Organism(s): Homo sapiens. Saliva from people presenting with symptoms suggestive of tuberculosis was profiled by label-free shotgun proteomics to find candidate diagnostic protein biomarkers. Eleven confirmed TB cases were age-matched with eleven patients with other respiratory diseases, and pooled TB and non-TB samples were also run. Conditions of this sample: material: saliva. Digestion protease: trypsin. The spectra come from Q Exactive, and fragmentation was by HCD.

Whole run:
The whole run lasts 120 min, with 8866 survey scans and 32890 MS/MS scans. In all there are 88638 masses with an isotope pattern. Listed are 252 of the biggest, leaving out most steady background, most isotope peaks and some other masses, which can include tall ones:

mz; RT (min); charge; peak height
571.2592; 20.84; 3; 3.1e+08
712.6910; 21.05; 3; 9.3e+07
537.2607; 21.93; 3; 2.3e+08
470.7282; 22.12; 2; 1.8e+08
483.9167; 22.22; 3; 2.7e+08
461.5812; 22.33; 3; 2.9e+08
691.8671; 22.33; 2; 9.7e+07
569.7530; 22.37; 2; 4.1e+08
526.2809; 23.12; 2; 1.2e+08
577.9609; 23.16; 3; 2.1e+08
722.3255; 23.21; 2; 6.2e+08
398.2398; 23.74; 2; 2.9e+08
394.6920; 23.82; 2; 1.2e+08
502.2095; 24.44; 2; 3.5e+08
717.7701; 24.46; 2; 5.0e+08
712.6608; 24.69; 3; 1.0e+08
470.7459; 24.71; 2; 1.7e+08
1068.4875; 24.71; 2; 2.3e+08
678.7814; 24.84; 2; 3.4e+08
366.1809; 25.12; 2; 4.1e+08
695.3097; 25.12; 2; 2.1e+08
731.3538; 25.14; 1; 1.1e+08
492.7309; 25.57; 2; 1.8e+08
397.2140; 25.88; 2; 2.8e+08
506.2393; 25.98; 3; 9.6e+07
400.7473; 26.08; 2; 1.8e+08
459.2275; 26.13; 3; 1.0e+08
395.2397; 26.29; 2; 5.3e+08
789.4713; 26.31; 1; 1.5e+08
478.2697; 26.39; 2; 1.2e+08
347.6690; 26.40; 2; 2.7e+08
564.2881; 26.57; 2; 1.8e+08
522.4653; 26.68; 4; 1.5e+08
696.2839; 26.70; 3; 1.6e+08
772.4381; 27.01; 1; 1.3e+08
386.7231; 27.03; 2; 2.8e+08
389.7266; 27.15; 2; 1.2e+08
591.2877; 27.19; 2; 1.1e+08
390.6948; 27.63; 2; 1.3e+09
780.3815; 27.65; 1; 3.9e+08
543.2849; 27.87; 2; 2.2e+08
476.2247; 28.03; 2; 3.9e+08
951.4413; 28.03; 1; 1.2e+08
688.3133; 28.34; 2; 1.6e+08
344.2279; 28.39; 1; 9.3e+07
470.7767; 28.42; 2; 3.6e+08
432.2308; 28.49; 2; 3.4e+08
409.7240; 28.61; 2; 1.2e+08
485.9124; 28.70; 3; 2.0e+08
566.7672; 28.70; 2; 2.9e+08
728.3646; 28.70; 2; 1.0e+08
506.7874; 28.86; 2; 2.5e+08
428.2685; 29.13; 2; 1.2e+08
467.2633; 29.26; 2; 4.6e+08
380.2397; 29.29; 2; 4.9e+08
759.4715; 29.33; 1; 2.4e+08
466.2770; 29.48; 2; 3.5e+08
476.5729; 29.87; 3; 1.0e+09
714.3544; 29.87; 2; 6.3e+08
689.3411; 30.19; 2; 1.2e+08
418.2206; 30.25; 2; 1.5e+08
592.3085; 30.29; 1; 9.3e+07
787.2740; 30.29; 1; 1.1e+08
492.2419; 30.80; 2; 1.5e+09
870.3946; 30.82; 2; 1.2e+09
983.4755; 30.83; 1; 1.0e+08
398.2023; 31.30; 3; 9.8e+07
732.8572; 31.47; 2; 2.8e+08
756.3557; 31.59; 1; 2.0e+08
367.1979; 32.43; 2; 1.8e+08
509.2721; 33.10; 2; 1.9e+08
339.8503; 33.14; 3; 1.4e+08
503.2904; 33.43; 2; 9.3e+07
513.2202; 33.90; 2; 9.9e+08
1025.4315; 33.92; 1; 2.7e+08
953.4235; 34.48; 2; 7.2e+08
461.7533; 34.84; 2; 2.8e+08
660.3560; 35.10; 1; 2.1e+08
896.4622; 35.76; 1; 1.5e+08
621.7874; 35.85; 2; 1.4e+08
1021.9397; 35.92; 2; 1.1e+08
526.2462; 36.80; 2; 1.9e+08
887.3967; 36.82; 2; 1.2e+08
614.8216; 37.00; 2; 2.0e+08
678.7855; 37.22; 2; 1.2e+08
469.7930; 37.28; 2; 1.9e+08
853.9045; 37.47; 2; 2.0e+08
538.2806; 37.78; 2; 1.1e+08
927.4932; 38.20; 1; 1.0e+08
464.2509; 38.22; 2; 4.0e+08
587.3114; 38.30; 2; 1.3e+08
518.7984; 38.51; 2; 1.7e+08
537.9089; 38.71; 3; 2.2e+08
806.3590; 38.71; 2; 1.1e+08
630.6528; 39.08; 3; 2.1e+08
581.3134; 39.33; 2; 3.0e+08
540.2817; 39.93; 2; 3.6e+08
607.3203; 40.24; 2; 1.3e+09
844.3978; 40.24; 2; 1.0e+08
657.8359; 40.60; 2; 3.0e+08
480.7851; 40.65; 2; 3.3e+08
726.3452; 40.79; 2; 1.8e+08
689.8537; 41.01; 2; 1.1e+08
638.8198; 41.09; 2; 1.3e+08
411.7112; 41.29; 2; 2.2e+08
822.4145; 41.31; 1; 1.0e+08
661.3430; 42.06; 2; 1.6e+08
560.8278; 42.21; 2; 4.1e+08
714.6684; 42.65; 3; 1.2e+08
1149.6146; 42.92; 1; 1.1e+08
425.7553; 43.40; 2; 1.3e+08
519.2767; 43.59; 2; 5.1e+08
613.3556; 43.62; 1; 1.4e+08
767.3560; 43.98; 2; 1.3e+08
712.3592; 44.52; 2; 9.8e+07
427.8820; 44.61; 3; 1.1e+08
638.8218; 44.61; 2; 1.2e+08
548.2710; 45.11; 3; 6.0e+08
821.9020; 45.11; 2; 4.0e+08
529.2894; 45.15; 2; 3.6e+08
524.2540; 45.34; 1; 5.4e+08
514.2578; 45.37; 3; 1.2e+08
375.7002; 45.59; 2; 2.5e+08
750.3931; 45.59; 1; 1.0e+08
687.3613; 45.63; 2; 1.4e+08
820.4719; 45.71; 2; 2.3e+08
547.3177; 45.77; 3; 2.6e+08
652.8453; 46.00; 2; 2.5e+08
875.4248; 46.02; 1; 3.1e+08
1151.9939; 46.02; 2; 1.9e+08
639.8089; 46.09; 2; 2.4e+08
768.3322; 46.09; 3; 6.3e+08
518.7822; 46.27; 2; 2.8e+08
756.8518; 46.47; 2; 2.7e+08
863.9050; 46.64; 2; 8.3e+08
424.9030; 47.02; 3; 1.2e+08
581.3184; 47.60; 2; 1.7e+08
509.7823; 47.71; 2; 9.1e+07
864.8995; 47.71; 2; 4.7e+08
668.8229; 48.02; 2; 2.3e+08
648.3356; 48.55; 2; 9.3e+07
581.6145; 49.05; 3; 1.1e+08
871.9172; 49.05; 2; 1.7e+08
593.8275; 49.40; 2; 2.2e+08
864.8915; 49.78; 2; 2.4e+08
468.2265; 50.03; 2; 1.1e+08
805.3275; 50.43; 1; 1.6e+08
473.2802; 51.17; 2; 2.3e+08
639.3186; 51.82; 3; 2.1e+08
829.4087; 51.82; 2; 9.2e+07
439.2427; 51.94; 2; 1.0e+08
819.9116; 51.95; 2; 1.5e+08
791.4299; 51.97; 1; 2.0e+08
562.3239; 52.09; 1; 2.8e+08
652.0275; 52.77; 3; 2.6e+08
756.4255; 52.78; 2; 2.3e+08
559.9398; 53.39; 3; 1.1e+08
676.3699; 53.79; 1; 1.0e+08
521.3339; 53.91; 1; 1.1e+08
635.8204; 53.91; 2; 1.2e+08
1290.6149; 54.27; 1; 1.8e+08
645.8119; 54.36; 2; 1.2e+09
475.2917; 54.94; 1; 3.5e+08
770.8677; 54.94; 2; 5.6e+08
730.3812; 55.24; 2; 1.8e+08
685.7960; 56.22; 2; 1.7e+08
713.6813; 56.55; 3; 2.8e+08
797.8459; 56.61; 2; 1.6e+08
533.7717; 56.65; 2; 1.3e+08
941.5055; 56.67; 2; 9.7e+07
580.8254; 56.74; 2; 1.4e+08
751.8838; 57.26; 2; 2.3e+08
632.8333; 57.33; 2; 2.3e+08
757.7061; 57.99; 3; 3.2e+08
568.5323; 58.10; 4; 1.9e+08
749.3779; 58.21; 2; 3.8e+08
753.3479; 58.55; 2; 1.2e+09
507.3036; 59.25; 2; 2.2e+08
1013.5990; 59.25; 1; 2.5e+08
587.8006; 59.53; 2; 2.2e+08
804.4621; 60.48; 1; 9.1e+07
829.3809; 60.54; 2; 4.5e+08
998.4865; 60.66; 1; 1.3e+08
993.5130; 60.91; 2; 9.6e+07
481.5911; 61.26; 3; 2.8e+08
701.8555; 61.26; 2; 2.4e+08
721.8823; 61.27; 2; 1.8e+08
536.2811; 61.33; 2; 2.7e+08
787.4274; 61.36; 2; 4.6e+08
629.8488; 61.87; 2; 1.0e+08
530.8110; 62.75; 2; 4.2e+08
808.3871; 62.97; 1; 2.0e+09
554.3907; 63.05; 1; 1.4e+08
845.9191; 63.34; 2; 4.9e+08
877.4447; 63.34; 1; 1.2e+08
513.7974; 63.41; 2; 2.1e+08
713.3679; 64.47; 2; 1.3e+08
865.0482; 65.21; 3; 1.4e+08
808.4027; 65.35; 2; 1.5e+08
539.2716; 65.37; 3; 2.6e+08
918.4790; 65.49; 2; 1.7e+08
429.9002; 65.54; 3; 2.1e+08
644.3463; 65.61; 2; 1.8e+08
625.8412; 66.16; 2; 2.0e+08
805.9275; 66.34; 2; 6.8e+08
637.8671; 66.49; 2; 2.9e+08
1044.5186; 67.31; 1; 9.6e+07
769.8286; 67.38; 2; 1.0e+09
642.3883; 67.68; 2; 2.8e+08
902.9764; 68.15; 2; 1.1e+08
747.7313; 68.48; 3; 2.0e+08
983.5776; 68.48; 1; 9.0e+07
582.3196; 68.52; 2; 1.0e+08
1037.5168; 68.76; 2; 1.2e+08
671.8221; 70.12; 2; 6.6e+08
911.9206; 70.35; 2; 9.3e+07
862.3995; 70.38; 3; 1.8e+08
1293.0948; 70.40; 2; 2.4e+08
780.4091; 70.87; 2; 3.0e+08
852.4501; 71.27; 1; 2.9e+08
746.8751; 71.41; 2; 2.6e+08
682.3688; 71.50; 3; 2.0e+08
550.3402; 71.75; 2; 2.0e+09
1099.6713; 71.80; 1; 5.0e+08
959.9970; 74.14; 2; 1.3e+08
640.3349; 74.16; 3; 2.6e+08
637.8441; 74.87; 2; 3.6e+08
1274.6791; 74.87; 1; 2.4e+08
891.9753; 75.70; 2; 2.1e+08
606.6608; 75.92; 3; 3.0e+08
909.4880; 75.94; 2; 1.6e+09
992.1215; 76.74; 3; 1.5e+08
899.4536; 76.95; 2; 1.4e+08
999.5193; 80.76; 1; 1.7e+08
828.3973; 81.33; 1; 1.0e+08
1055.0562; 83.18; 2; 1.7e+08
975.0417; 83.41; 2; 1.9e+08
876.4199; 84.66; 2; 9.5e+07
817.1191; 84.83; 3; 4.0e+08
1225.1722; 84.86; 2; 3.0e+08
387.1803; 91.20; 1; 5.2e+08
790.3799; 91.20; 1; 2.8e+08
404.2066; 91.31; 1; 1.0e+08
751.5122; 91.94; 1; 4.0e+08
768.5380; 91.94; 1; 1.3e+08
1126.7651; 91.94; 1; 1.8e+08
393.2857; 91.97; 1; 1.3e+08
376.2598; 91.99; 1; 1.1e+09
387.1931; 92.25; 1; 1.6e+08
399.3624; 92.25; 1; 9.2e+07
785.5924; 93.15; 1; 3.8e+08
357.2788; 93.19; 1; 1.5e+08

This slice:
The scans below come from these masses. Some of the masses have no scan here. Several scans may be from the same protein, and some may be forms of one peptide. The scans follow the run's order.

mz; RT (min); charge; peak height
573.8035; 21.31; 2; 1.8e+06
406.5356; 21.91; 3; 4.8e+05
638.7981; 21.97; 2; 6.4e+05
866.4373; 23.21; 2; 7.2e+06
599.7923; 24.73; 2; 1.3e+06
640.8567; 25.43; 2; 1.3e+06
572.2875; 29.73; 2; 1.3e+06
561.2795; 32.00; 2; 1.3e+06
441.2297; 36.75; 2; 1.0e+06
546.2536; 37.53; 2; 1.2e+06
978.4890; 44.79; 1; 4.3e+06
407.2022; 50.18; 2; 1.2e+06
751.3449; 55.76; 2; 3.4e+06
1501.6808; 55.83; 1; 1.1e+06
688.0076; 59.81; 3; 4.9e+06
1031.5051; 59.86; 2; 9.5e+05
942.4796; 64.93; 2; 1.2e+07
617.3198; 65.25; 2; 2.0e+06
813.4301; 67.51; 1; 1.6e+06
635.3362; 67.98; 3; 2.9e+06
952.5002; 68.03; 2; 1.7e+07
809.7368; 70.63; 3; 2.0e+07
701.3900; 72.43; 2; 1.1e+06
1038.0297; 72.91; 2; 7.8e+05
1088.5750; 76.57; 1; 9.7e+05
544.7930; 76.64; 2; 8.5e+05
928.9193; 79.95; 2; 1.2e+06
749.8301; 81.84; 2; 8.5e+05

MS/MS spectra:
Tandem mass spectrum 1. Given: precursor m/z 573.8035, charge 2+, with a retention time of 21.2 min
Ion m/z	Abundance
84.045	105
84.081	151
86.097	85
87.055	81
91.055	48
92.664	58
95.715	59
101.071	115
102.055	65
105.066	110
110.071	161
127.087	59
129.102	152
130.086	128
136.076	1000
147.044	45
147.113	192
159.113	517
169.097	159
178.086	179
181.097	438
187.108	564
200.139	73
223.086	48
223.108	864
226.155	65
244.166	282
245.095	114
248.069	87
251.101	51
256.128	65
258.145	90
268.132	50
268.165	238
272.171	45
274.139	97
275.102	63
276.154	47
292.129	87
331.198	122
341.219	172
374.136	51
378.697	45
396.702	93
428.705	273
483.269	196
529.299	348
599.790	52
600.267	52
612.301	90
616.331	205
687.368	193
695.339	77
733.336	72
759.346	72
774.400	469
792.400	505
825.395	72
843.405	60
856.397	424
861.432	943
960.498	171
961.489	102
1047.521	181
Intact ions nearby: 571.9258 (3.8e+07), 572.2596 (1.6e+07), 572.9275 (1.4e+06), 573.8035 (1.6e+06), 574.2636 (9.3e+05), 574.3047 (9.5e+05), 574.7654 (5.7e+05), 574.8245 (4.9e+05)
First choice: VSDGVTKSPEK - confident
Source protein: Microtubule-associated protein 2 (MAP2, P11137)
Assignments: y1 (147.11), y2 (276.15), y9 (960.50), y10 (1047.52), b2 (187.11), b7 (687.37), b8 (774.40), y1-H2O (129.10), y1-NH3 (130.09), y2-H2O (258.15), b2-H2O (169.10), b8-H2O²⁺ (378.70), a2 (159.11), a3 (274.14), Imm-E-H2O (84.05), Imm-K-NH3 (84.08), Imm-E (102.06)

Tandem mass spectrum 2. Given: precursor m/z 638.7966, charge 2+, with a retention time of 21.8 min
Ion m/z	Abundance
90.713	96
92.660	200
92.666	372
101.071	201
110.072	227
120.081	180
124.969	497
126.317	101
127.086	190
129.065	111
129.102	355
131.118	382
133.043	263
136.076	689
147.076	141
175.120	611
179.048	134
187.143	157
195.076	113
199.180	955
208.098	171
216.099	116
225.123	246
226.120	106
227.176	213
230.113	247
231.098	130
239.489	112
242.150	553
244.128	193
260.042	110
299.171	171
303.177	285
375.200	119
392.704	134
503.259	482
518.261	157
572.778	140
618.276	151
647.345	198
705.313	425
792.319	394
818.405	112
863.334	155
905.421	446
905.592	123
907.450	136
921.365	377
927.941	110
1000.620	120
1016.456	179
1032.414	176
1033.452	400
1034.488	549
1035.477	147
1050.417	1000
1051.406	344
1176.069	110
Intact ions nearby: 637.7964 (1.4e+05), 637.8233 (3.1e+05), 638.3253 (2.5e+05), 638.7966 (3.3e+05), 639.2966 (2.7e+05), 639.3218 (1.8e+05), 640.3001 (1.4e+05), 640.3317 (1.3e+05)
First choice: LIEEC[Carbamidomethyl]EQAER - confident
Source protein: ERO1-like protein alpha (ERO1A, Q96HE7)
Assignments: y1 (175.12), y3 (375.20), y4 (503.26), y8 (1050.42), b2 (227.18), y8-H2O (1032.41), a2 (199.18), Imm-Q (101.07), Imm-C(cam) (133.04)

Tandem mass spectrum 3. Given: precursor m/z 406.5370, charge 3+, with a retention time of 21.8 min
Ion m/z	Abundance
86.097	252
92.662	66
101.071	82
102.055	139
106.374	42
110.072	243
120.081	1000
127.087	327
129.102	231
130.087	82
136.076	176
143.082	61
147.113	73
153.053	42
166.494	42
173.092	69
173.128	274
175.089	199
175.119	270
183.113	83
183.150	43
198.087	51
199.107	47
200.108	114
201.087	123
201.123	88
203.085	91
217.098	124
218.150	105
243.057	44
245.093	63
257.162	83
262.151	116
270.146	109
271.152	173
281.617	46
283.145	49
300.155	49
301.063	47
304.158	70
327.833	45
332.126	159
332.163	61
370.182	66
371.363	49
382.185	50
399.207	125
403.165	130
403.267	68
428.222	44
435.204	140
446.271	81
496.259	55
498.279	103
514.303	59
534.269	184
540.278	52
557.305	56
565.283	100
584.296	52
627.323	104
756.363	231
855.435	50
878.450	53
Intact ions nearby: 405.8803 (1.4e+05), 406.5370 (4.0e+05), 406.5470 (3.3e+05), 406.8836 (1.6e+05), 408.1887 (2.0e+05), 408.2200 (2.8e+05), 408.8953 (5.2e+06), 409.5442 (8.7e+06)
First choice: FNTVEEVHSR - confident
Source protein: Leukocyte elastase inhibitor (SERPINB1, P30740)
Assignments: y1 (175.12), y2 (262.15), y3 (399.21), y3²⁺ (200.11), y4 (498.28), y5 (627.32), y6 (756.36), y7 (855.44), y7²⁺ (428.22), y3-NH3 (382.19), b2-NH3 (245.09), Imm-E (102.06), Imm-H (110.07), Imm-F (120.08)

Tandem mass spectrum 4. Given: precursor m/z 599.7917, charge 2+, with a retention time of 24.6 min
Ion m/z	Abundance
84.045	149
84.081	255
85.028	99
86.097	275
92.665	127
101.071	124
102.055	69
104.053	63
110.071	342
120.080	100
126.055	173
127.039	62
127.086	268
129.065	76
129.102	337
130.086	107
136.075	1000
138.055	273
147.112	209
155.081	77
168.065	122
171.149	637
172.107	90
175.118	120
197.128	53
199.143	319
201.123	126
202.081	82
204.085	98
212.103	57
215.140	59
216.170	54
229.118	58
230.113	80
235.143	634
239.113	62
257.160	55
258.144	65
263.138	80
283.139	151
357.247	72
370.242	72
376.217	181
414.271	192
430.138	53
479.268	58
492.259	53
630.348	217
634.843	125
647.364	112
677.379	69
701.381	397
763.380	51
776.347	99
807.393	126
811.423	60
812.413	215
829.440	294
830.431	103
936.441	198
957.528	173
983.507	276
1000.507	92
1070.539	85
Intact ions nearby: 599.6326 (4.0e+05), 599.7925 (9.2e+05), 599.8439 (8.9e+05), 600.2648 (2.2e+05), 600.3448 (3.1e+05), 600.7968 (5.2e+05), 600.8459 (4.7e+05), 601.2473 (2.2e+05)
First choice: YVEC[Carbamidomethyl]SALTQK - confident
Source protein: Cell division control protein 42 homolog (CDC42, P60953) (or a close relative)
Assignments: y1 (147.11), y3 (376.22), y6 (647.36), y7 (807.39), y8 (936.44), b2 (263.14), y1-H2O (129.10), y1-NH3 (130.09), y2-H2O (257.16), y2-NH3 (258.14), y6-NH3 (630.35), a2 (235.14), Imm-E-H2O (84.05), Imm-K-NH3 (84.08), Imm-L/I (86.10), Imm-Q (101.07), Imm-E (102.06), Imm-Y (136.08)

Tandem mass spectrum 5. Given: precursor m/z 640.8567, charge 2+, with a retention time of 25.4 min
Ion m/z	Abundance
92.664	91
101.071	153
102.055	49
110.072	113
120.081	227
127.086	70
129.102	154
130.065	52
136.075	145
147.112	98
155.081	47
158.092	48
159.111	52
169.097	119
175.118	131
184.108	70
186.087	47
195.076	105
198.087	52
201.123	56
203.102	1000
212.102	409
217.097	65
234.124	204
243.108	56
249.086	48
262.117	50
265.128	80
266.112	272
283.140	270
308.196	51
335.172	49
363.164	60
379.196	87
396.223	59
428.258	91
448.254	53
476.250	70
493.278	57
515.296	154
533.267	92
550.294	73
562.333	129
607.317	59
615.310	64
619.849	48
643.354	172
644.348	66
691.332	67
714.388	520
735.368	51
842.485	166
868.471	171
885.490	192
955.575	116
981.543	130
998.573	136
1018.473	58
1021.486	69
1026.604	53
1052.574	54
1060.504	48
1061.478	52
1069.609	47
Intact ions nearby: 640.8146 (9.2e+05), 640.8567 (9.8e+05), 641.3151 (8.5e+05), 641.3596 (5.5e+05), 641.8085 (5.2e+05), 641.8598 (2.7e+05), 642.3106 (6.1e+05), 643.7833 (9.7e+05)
First choice: NPALK[Carbamyl]AQSGPVR - probable
Source protein: Adenylyl cyclase-associated protein 1 (CAP1, Q01518)
Assignments: y1 (175.12), y4 (428.26), y5 (515.30), y6 (643.35), y7 (714.39), y8 (885.49), y9 (998.57), y10 (1069.61), b2 (212.10), b3 (283.14), b4 (396.22), y1-NH3 (158.09), y9-NH3 (981.54), y10-NH3 (1052.57), b2-NH3 (195.08), b3-H2O (265.13), b3-NH3 (266.11), b4-NH3 (379.20), b5-NH3 (550.29), a2 (184.11), int(GP-CO) (127.09), int(GP) (155.08), int(PA) (169.10), Imm-Q (101.07)

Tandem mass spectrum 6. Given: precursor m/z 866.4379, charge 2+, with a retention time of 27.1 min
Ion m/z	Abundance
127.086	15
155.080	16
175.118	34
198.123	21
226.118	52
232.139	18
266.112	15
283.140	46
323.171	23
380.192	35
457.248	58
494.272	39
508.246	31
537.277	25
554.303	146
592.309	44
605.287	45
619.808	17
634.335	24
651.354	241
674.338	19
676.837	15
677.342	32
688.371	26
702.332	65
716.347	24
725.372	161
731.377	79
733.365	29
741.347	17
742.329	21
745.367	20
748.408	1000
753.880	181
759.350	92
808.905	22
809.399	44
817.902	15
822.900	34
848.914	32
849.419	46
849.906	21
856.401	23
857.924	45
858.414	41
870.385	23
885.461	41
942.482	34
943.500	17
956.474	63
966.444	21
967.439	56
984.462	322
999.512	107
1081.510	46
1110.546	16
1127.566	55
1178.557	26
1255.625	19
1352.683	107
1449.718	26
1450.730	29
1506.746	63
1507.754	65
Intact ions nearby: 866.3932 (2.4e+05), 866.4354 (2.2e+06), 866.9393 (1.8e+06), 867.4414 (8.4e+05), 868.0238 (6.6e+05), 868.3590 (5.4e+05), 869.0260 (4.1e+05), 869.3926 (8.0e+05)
First choice: PQGPPQQGGHPPPPQGR - probable
Assignments: y1 (175.12), y2 (232.14), y4 (457.25), y5 (554.30), y6 (651.35), y7 (748.41), y8 (885.46), y9 (942.48), y10 (999.51), y11 (1127.57), y12 (1255.63), y13 (1352.68), y13²⁺ (676.84), y14 (1449.72), y14²⁺ (725.37), y15 (1506.75), y15²⁺ (753.88), y16²⁺ (817.90), b2 (226.12), b3 (283.14), b4 (380.19), b7 (733.37), b10 (984.46), b11 (1081.51), b12 (1178.56), y5-NH3 (537.28), y6-NH3 (634.34), y7-NH3 (731.38), y11-NH3 (1110.55), y12-NH3²⁺ (619.81), y15-NH3²⁺ (745.37), y16-NH3²⁺ (809.40), b3-NH3 (266.11), b7-NH3 (716.35), b10-H2O (966.44), b10-NH3 (967.44), a2 (198.12), prec-NH3²⁺ (857.92), int(GP-CO) (127.09), int(GP) (155.08), int(PPQ) (323.17), int(PPQQG) (508.25), y14+i (1450.73), y15+i (1507.75)

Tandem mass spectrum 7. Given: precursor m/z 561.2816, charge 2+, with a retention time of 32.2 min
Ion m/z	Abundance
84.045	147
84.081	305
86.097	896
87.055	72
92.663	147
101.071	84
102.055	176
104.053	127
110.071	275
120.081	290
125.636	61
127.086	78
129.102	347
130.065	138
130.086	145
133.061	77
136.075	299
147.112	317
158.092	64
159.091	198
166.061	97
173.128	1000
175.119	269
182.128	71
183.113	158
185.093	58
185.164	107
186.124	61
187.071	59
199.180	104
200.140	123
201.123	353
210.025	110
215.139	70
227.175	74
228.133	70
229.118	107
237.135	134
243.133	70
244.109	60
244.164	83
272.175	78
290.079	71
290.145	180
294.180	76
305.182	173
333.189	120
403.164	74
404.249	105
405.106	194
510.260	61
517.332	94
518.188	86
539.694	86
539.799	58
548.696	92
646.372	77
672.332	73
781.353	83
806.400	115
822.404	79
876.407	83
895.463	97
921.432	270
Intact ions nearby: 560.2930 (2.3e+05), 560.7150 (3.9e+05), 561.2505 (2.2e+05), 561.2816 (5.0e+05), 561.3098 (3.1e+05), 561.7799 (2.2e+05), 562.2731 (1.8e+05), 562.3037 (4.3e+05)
First choice: SLDC[Carbamidomethyl]EIVSAK - confident
Source protein: Adenylyl cyclase-associated protein 1 (CAP1, Q01518)
Assignments: y1 (147.11), y3 (305.18), y4 (404.25), y5 (517.33), y6 (646.37), y7 (806.40), y8 (921.43), b2 (201.12), y1-H2O (129.10), y1-NH3 (130.09), y2-H2O (200.14), b2-H2O (183.11), a2 (173.13), int(C[Carbamidomethyl]EI) (403.16), int(DC[Carbamidomethyl]E) (405.11), int(LDC[Carbamidomethyl]E) (518.19), Imm-E-H2O (84.05), Imm-K-NH3 (84.08), Imm-L/I (86.10), Imm-E (102.06)

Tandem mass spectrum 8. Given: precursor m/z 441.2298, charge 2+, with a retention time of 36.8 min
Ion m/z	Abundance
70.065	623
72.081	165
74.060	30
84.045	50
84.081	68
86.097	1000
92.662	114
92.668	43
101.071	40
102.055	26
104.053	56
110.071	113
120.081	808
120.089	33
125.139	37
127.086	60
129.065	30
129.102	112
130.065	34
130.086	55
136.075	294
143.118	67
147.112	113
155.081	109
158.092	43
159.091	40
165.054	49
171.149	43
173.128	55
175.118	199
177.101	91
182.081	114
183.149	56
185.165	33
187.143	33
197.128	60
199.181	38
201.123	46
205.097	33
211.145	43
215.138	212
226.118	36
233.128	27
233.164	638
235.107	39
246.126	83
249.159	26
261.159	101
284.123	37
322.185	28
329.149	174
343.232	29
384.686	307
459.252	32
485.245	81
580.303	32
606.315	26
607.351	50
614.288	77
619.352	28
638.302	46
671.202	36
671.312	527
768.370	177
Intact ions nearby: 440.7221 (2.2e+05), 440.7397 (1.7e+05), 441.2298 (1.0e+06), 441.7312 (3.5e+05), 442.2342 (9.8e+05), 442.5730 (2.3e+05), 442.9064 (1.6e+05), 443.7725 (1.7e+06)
First choice: LPGEYFR - confident
Source protein: Sulfotransferase 2B1 (SULT2B1, O00204)
Assignments: y1 (175.12), y2 (322.19), y3 (485.25), y4 (614.29), y5 (671.31), y6 (768.37), y6²⁺ (384.69), b2 (211.15), y1-NH3 (158.09), a2 (183.15), int(PG-CO) (127.09), int(PG) (155.08), int(PGE) (284.12), Imm-P (70.07), Imm-E-H2O (84.05), Imm-L/I (86.10), Imm-E (102.06), Imm-F (120.08), Imm-Y (136.08)

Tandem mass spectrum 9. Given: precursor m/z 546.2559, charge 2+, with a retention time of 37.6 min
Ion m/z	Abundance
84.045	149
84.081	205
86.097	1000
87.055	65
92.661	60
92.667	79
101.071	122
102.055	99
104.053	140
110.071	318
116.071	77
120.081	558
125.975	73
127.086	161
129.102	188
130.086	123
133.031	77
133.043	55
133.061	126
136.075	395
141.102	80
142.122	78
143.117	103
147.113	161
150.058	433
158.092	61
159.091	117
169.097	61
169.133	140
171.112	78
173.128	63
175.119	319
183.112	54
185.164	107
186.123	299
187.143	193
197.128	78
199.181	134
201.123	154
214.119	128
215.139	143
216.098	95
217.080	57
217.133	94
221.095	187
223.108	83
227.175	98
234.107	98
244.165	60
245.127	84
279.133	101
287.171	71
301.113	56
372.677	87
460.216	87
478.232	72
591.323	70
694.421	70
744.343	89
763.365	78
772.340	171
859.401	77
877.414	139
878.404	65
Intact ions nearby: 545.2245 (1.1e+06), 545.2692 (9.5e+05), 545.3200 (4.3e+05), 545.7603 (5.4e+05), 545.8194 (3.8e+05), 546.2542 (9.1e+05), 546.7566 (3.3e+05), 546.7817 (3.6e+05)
First choice: YMHSGPVVAM - possible
Source protein: Nucleoside diphosphate kinase A (NME1, P15531) (or a close relative), if the peptide is right
Assignments: y1 (150.06), y2 (221.10), b7 (772.34), Imm-M (104.05), Imm-H (110.07), Imm-Y (136.08)

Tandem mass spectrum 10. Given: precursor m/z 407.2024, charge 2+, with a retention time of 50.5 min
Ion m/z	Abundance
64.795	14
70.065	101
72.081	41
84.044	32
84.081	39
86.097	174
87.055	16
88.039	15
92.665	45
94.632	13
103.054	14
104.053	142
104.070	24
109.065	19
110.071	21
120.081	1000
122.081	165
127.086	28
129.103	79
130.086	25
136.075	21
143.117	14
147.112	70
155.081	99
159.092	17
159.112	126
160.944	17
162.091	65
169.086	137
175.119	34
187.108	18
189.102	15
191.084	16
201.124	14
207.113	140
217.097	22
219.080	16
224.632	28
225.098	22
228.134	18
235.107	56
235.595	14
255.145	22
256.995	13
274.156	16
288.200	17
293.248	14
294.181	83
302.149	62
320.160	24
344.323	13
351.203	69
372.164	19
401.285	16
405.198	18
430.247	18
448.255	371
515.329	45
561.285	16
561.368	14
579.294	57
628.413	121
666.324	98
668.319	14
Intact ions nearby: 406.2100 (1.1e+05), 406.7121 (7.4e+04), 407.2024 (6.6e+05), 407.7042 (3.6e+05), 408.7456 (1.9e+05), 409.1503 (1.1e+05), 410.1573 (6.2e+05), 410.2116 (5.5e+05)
First choice: FSMPGFK - confident
Source protein: Neuroblast differentiation-associated protein AHNAK (AHNAK, Q09666)
Assignments: y1 (147.11), y2 (294.18), y3 (351.20), y4 (448.26), y4²⁺ (224.63), y5 (579.29), y6 (666.32), b2 (235.11), y1-H2O (129.10), y1-NH3 (130.09), y4-H2O (430.25), b2-H2O (217.10), a2 (207.11), int(PG-CO) (127.09), int(PG) (155.08), int(SM-CO) (191.08), int(SM) (219.08), int(PGF) (302.15), Imm-P (70.07), Imm-K-NH3 (84.08), Imm-M (104.05), Imm-F (120.08)

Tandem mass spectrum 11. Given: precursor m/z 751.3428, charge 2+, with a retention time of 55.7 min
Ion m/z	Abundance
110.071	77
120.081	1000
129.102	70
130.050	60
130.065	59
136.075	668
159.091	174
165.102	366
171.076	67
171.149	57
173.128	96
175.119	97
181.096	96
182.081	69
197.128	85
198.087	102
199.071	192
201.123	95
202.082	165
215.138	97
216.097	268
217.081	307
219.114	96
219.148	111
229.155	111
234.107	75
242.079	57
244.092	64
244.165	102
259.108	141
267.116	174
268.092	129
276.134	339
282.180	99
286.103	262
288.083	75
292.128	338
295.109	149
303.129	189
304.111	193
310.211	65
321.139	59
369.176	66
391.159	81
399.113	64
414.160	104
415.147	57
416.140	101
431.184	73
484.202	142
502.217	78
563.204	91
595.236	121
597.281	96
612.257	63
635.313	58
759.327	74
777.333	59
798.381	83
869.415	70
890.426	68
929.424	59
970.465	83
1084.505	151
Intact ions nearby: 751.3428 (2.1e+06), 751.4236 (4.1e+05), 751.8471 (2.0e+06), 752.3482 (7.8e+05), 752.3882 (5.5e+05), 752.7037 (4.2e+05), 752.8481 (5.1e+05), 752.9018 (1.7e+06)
First choice: FQDGDLTLYQSNT - confident
Source protein: Glutathione S-transferase P (GSTP1, P09211)
Assignments: y2 (234.11), y3 (321.14), y5 (612.26), b2 (276.13), b3 (391.16), b5 (563.20), b7 (777.33), b8 (890.43), y2-H2O (216.10), y2-NH3 (217.08), y3-H2O (303.13), y3-NH3 (304.11), y4-H2O (431.18), y5-NH3 (595.24), b2-NH3 (259.11), b7-H2O (759.33), int(LT-H2O) (197.13), int(SN) (202.08), int(LT) (215.14), int(QD) (244.09), int(DGD) (288.08), int(YQ) (292.13), int(QDGD) (416.14), Imm-F (120.08), Imm-Y (136.08)

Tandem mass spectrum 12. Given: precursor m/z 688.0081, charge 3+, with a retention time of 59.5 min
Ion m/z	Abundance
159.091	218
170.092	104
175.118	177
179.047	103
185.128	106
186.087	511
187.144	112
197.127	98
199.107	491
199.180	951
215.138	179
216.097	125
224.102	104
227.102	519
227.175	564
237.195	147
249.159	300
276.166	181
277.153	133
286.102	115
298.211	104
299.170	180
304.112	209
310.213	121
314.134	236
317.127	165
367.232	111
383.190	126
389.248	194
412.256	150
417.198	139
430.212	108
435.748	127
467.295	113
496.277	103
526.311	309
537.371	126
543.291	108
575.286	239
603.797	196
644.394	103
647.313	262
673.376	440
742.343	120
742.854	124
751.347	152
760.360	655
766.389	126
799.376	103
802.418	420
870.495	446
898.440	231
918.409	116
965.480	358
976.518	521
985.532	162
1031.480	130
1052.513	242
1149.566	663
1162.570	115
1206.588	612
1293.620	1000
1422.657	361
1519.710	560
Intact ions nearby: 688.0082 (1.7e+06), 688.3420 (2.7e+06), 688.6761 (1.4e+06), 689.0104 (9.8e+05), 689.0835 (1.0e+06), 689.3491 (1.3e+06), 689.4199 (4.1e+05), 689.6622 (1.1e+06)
First choice: LIANMPESGPSYEFHLTR - confident
Source protein: ERO1-like protein alpha (ERO1A, Q96HE7)
Assignments: y1 (175.12), y2 (276.17), y3 (389.25), y4 (526.31), y5 (673.38), y6 (802.42), y7 (965.48), y8 (1052.51), y9 (1149.57), y9²⁺ (575.29), y10 (1206.59), y10²⁺ (603.80), y11 (1293.62), y11²⁺ (647.31), y12 (1422.66), y13 (1519.71), y13²⁺ (760.36), b2 (227.18), b3 (298.21), b4 (412.26), b5 (543.29), a2 (199.18), int(IA) (185.13), int(AN) (186.09), int(LT-CO) (187.14), int(LT-H2O) (197.13), int(PE-CO) (199.11), int(LT) (215.14), int(PE) (227.10), int(IAN) (299.17), int(PES) (314.13), int(ANM) (317.13), int(IANM) (430.21)

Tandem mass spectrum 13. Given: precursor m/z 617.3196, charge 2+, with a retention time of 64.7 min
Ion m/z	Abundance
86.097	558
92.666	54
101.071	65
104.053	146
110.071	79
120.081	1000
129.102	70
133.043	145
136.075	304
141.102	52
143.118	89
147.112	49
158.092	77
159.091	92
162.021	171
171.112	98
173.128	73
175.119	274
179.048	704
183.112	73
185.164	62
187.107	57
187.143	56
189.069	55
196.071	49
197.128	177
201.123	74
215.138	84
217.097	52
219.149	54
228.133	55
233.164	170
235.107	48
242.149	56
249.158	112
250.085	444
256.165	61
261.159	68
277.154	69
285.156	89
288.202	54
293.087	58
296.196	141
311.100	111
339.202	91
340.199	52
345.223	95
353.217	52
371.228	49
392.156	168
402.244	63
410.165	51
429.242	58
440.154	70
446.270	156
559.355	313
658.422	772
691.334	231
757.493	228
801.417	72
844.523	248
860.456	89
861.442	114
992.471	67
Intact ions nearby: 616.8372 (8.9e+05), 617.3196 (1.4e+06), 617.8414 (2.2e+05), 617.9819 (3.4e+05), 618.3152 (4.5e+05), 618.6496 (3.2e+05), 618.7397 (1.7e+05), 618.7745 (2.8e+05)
First choice: ITVVGVGAVGMAC[Carbamidomethyl] - likely
Source protein: L-lactate dehydrogenase A chain (LDHA, P00338), if the peptide is right
Assignments: y1 (179.05), y2 (250.09), b2 (215.14), b2-H2O (197.13), b3-H2O (296.20), a2 (187.14), int(VGA) (228.13), int(VVG) (256.17), int(GVGA) (285.16), Imm-L/I (86.10), Imm-M (104.05), Imm-C(cam) (133.04)

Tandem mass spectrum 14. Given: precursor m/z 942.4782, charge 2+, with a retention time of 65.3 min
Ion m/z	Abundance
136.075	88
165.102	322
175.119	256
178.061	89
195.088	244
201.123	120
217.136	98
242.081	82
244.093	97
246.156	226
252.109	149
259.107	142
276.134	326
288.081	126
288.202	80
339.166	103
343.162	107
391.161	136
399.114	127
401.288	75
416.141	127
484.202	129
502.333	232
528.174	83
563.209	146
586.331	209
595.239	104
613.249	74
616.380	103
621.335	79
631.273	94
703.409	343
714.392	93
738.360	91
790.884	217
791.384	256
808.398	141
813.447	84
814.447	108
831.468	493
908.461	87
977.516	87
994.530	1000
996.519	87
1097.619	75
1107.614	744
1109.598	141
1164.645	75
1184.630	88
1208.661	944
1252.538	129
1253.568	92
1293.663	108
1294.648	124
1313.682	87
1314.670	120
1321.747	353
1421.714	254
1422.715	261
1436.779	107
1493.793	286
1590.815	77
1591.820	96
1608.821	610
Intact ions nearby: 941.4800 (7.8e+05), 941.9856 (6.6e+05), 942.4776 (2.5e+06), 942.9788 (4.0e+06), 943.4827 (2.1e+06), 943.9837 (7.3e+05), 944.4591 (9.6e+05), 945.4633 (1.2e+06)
Compared with scan 11, the neutral mass is about 382.27 Da heavier. Recurring here: that scan's b2, b3 and b5. Shifted by that mass: scan 11's y2 to 616.38 (y5 here), y3 to 703.41 (y6 here), y5 to 994.53 (y8 here).
First choice: FQDGDLTLYQSNTILR - confident
Source protein: Glutathione S-transferase P (GSTP1, P09211)
Assignments: y1 (175.12), y2 (288.20), y3 (401.29), y4 (502.33), y5 (616.38), y6 (703.41), y7 (831.47), y8 (994.53), y9 (1107.61), y10 (1208.66), y11 (1321.75), y12 (1436.78), y13 (1493.79), y14 (1608.82), b2 (276.13), b3 (391.16), b5 (563.21), y7-NH3 (814.45), y14-H2O (1590.82), b2-NH3 (259.11), int(QD) (244.09), int(DGD) (288.08), int(QDGD) (416.14), Imm-Y (136.08), y14-H2O+i (1591.82)

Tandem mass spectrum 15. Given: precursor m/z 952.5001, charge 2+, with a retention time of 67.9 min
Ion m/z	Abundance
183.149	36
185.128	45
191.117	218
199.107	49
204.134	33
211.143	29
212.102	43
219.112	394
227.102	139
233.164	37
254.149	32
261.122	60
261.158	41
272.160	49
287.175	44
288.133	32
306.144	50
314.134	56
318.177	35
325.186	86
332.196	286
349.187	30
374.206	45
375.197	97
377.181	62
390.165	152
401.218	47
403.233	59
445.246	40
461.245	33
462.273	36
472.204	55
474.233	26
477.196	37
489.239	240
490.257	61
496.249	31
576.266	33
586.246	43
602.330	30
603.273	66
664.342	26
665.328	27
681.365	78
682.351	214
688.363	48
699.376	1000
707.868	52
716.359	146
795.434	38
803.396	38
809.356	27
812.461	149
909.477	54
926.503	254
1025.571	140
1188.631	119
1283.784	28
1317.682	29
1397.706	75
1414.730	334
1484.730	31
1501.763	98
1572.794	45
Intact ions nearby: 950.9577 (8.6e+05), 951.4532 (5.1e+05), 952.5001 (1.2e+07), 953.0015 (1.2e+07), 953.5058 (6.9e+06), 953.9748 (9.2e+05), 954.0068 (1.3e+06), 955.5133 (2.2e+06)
First choice: AFLASPEYVNLPINGNGK - confident
Source protein: Glutathione S-transferase P (GSTP1, P09211)
Assignments: y2 (204.13), y3 (318.18), y4 (375.20), y5 (489.24), y6 (602.33), y7 (699.38), y8 (812.46), y9 (926.50), y10 (1025.57), y11 (1188.63), y12 (1317.68), y13 (1414.73), y13²⁺ (707.87), y14 (1501.76), y15 (1572.79), b2 (219.11), b3 (332.20), b4 (403.23), b7 (716.36), y7-NH3 (682.35), y8-NH3 (795.43), y9-NH3 (909.48), y13-NH3 (1397.71), y14-NH3 (1484.73), a2 (191.12), a7 (688.36), int(LP-CO) (183.15), int(LA) (185.13), int(PE-CO) (199.11), int(LP) (211.14), int(PE) (227.10), int(FL-CO) (233.16), int(LAS-H2O) (254.15), int(FL) (261.16), int(LAS) (272.16), int(SPE) (314.13), int(NLP) (325.19), int(YVN) (377.18), int(PEY) (390.17), int(SPEY) (477.20), int(PINGN) (496.25), int(PEYVN) (603.27)

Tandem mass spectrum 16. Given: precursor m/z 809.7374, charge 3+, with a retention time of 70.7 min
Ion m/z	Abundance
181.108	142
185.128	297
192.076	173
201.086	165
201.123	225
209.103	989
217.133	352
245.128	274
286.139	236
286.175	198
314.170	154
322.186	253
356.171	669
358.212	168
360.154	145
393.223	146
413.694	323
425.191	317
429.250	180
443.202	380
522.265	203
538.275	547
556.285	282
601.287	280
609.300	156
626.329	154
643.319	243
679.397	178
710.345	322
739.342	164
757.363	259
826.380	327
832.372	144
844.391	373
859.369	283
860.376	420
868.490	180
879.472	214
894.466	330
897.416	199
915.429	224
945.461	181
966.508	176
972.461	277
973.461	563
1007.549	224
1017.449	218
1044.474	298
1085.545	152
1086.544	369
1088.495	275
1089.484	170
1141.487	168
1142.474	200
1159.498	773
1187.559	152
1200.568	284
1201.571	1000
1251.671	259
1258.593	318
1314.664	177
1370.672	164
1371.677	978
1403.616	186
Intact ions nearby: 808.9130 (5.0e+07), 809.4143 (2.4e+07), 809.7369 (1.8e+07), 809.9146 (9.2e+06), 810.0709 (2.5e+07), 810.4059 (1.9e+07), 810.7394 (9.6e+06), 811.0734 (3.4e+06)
First choice: MPEMN[Deamidated]IKAPKISMPDVDLHMK selected as M+1 - unlikely
Source protein: Neuroblast differentiation-associated protein AHNAK (AHNAK, Q09666), if the peptide is right
Assignments: y5 (643.32)

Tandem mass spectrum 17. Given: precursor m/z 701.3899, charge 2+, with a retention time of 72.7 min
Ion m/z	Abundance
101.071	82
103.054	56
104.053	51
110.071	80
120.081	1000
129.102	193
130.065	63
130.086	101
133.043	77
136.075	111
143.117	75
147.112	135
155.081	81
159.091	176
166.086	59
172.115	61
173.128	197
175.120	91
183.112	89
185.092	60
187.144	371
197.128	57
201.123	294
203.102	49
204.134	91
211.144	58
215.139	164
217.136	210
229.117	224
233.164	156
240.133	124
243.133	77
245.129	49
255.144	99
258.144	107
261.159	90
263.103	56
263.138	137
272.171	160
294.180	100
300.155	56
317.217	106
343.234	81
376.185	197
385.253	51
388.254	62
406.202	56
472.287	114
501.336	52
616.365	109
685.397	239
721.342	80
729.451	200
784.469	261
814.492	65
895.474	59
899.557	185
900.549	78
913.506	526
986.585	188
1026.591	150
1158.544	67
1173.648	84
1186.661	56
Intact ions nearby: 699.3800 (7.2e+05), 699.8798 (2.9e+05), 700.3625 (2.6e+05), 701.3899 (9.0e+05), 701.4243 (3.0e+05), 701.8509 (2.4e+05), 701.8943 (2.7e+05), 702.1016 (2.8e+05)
First choice: LDFIEVNVSLPR - confident
Source protein: Leukocyte elastase inhibitor (SERPINB1, P30740)
Assignments: y1 (175.12), y2 (272.17), y3 (385.25), y4 (472.29), y6 (685.40), y7 (784.47), y8 (913.51), y9 (1026.59), b2 (229.12), b3 (376.19), y2-NH3 (255.14), a2 (201.12), int(LP) (211.14), int(IE-CO) (215.14), int(FI-CO) (233.16), int(IE) (243.13), int(FI) (261.16), int(DF) (263.10), Imm-F (120.08)

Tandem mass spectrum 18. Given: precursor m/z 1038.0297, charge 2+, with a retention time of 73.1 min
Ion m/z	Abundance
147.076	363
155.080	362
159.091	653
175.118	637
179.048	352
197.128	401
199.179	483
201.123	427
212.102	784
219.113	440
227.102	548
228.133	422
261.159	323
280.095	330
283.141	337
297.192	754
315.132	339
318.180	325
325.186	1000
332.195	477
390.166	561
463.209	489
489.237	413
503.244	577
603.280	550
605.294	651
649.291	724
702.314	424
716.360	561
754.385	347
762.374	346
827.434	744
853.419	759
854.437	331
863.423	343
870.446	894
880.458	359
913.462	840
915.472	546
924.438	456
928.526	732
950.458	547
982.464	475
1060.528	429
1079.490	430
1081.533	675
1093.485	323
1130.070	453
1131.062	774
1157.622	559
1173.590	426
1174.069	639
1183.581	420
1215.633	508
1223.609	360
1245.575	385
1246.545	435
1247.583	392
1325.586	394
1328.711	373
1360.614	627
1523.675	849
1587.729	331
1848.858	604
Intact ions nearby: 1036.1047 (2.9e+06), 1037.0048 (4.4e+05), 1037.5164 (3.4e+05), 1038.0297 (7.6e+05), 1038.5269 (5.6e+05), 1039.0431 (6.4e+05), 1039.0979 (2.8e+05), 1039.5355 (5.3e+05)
First choice: AFLASPEYVNLPINGNGK[Carbamyl]Q - possible
Source protein: Glutathione S-transferase P (GSTP1, P09211), if the peptide is right
Assignments: y1 (147.08), y2 (318.18), y4 (489.24), y8 (870.45), b2 (219.11), b3 (332.20), b7 (716.36), y8-NH3 (853.42), y16-H2O²⁺ (863.42)

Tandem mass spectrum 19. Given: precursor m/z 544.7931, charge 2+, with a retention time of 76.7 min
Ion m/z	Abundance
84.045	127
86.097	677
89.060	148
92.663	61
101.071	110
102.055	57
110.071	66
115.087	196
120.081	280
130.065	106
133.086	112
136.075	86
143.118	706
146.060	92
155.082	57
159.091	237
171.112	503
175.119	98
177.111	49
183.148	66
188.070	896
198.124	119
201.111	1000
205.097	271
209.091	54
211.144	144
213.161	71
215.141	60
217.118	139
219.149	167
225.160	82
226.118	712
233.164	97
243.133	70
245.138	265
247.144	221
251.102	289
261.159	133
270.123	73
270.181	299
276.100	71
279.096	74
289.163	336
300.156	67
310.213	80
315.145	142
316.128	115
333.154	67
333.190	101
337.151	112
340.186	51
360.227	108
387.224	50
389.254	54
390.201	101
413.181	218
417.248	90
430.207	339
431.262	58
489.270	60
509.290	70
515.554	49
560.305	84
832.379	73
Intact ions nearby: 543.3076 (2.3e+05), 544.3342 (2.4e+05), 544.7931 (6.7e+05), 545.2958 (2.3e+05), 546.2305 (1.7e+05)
First choice: AVVFLEPQW - confident
Source protein: Low affinity immunoglobulin gamma Fc region receptor III-B (FCGR3B, O75015) (or a close relative)
Assignments: y1 (205.10), y2 (333.15), y3 (430.21), b2 (171.11), b3 (270.18), b4 (417.25), y2-H2O (315.15), y2-NH3 (316.13), y3-NH3 (413.18), a2 (143.12), a4 (389.25), int(LEP) (340.19), int(VFL) (360.23), int(FLE) (390.20), int(VFLE) (489.27), Imm-E-H2O (84.05), Imm-L/I (86.10), Imm-Q (101.07), Imm-E (102.06), Imm-F (120.08), Imm-W (159.09)

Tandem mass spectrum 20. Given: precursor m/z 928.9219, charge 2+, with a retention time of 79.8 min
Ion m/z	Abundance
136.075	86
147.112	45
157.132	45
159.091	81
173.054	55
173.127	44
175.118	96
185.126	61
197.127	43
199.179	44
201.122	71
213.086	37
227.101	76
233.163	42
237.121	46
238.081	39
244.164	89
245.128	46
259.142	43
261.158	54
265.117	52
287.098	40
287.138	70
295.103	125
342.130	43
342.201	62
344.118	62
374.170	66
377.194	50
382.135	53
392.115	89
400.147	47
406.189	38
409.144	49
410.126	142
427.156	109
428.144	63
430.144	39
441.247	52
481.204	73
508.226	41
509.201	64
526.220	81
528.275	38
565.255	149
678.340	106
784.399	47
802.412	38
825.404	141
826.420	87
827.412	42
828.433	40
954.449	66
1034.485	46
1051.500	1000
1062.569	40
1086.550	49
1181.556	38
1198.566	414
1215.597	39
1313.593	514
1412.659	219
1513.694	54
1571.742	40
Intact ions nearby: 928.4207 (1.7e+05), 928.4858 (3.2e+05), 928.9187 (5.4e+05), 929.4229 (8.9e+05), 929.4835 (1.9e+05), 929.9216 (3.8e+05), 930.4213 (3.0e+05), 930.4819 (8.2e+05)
First choice: DGNGTVDFPEFLGMMAR - confident
Source protein: Calmodulin-like protein 3 (CALML3, P27482)
Assignments: y1 (175.12), y3 (377.19), y5 (565.26), y6 (678.34), y7 (825.40), y8 (954.45), y9 (1051.50), y10 (1198.57), y11 (1313.59), y12 (1412.66), y13 (1513.69), b2 (173.05), b3 (287.10), b4 (344.12), b5-H2O (427.16), b6-H2O (526.22), int(TV-CO) (173.13), int(TV) (201.12), int(PE) (227.10), int(FL-CO) (233.16), int(FP) (245.13), int(FL) (261.16), int(FPE) (374.17)

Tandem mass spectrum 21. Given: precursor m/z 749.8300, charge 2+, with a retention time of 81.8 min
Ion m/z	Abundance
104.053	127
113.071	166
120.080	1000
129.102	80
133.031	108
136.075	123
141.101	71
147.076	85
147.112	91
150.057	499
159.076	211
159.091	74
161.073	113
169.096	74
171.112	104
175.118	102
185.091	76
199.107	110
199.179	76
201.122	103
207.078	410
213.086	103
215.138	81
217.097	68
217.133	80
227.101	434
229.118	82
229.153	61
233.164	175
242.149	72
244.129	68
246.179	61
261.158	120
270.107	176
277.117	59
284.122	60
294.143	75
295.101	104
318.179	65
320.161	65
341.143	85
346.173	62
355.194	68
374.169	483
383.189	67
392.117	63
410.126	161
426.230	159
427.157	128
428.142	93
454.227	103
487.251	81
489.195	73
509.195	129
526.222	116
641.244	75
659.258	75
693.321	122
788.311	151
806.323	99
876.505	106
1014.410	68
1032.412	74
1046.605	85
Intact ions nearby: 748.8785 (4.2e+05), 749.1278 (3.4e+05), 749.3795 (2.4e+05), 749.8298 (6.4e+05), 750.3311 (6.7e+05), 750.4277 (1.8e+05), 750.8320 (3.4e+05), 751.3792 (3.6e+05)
First choice: DGNGTVDFPEFLGM - probable
Source protein: Calmodulin-like protein 3 (CALML3, P27482)
Assignments: y1 (150.06), y2 (207.08), y3 (320.16), y6 (693.32), b7 (659.26), b8 (806.32), b10 (1032.41), b5-H2O (427.16), b5-NH3 (428.14), b6-H2O (526.22), b7-H2O (641.24), b8-H2O (788.31), b10-H2O (1014.41), int(FLG) (318.18), int(FPE) (374.17), int(PEFL) (487.25), int(DFPE) (489.20), Imm-M (104.05), Imm-F (120.08)

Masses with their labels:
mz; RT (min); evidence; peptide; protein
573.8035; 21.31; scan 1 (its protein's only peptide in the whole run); VSDGVTKSPEK; MAP2 (rests on one peptide)
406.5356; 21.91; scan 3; FNTVEEVHSR; SERPINB1
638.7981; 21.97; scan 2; LIEEC[Carbamidomethyl]EQAER; ERO1A
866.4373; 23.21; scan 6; PQGPPQQGGHPPPPQGR; -
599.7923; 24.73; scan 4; YVEC[Carbamidomethyl]SALTQK; CDC42 (or a close relative)
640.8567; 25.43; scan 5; NPALK[Carbamyl]AQSGPVR; CAP1
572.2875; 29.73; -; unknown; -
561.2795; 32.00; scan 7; SLDC[Carbamidomethyl]EIVSAK; CAP1
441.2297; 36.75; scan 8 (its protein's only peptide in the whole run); LPGEYFR; SULT2B1 (rests on one peptide)
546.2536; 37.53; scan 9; YMHSGPVVAM (uncertain); NME1 (or a close relative), if the peptide is right
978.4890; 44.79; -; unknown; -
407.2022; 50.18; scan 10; FSMPGFK; AHNAK
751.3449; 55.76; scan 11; FQDGDLTLYQSNT; GSTP1
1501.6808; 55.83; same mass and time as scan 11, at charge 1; FQDGDLTLYQSNT; GSTP1
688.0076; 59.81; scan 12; LIANMPESGPSYEFHLTR; ERO1A
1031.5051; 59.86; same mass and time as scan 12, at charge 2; LIANMPESGPSYEFHLTR; ERO1A
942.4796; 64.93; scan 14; FQDGDLTLYQSNTILR; GSTP1
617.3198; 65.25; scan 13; ITVVGVGAVGMAC[Carbamidomethyl] (uncertain); LDHA, if the peptide is right
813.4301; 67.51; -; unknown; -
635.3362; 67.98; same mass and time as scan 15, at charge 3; AFLASPEYVNLPINGNGK; GSTP1
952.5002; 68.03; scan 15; AFLASPEYVNLPINGNGK; GSTP1
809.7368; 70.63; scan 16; MPEMN[Deamidated]IKAPKISMPDVDLHMK selected as M+1 (only a guess); AHNAK, if the peptide is right
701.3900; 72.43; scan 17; LDFIEVNVSLPR; SERPINB1
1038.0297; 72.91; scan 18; AFLASPEYVNLPINGNGK[Carbamyl]Q (only a guess); GSTP1, if the peptide is right
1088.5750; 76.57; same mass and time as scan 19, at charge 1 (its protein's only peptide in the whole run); AVVFLEPQW; FCGR3B (or a close relative) (rests on one peptide)
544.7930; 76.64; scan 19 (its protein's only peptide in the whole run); AVVFLEPQW; FCGR3B (or a close relative) (rests on one peptide)
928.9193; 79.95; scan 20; DGNGTVDFPEFLGMMAR; CALML3
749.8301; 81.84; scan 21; DGNGTVDFPEFLGM; CALML3

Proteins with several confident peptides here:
- Scans 2 and 12: 2 peptides of ERO1-like protein alpha (ERO1A, Q96HE7). These scans cover residues 127-136 and 420-437 of its 468 residues.
- Scans 3 and 17: 2 peptides of Leukocyte elastase inhibitor (SERPINB1, P30740). These scans cover residues 60-69 and 264-275 of its 379 residues.
- Scans 5 and 7: 2 peptides of Adenylyl cyclase-associated protein 1 (CAP1, Q01518). These scans cover residues 283-294 and 424-433 of its 475 residues.
- Scans 11, 14 and 15: 3 peptides of Glutathione S-transferase P (GSTP1, P09211). These scans cover residues 56-71 and 192-209 of its 210 residues. Scan 18 may belong here too.
- Scans 20 and 21: 2 peptides of Calmodulin-like protein 3 (CALML3, P27482). These scans cover residues 59-75 of its 149 residues.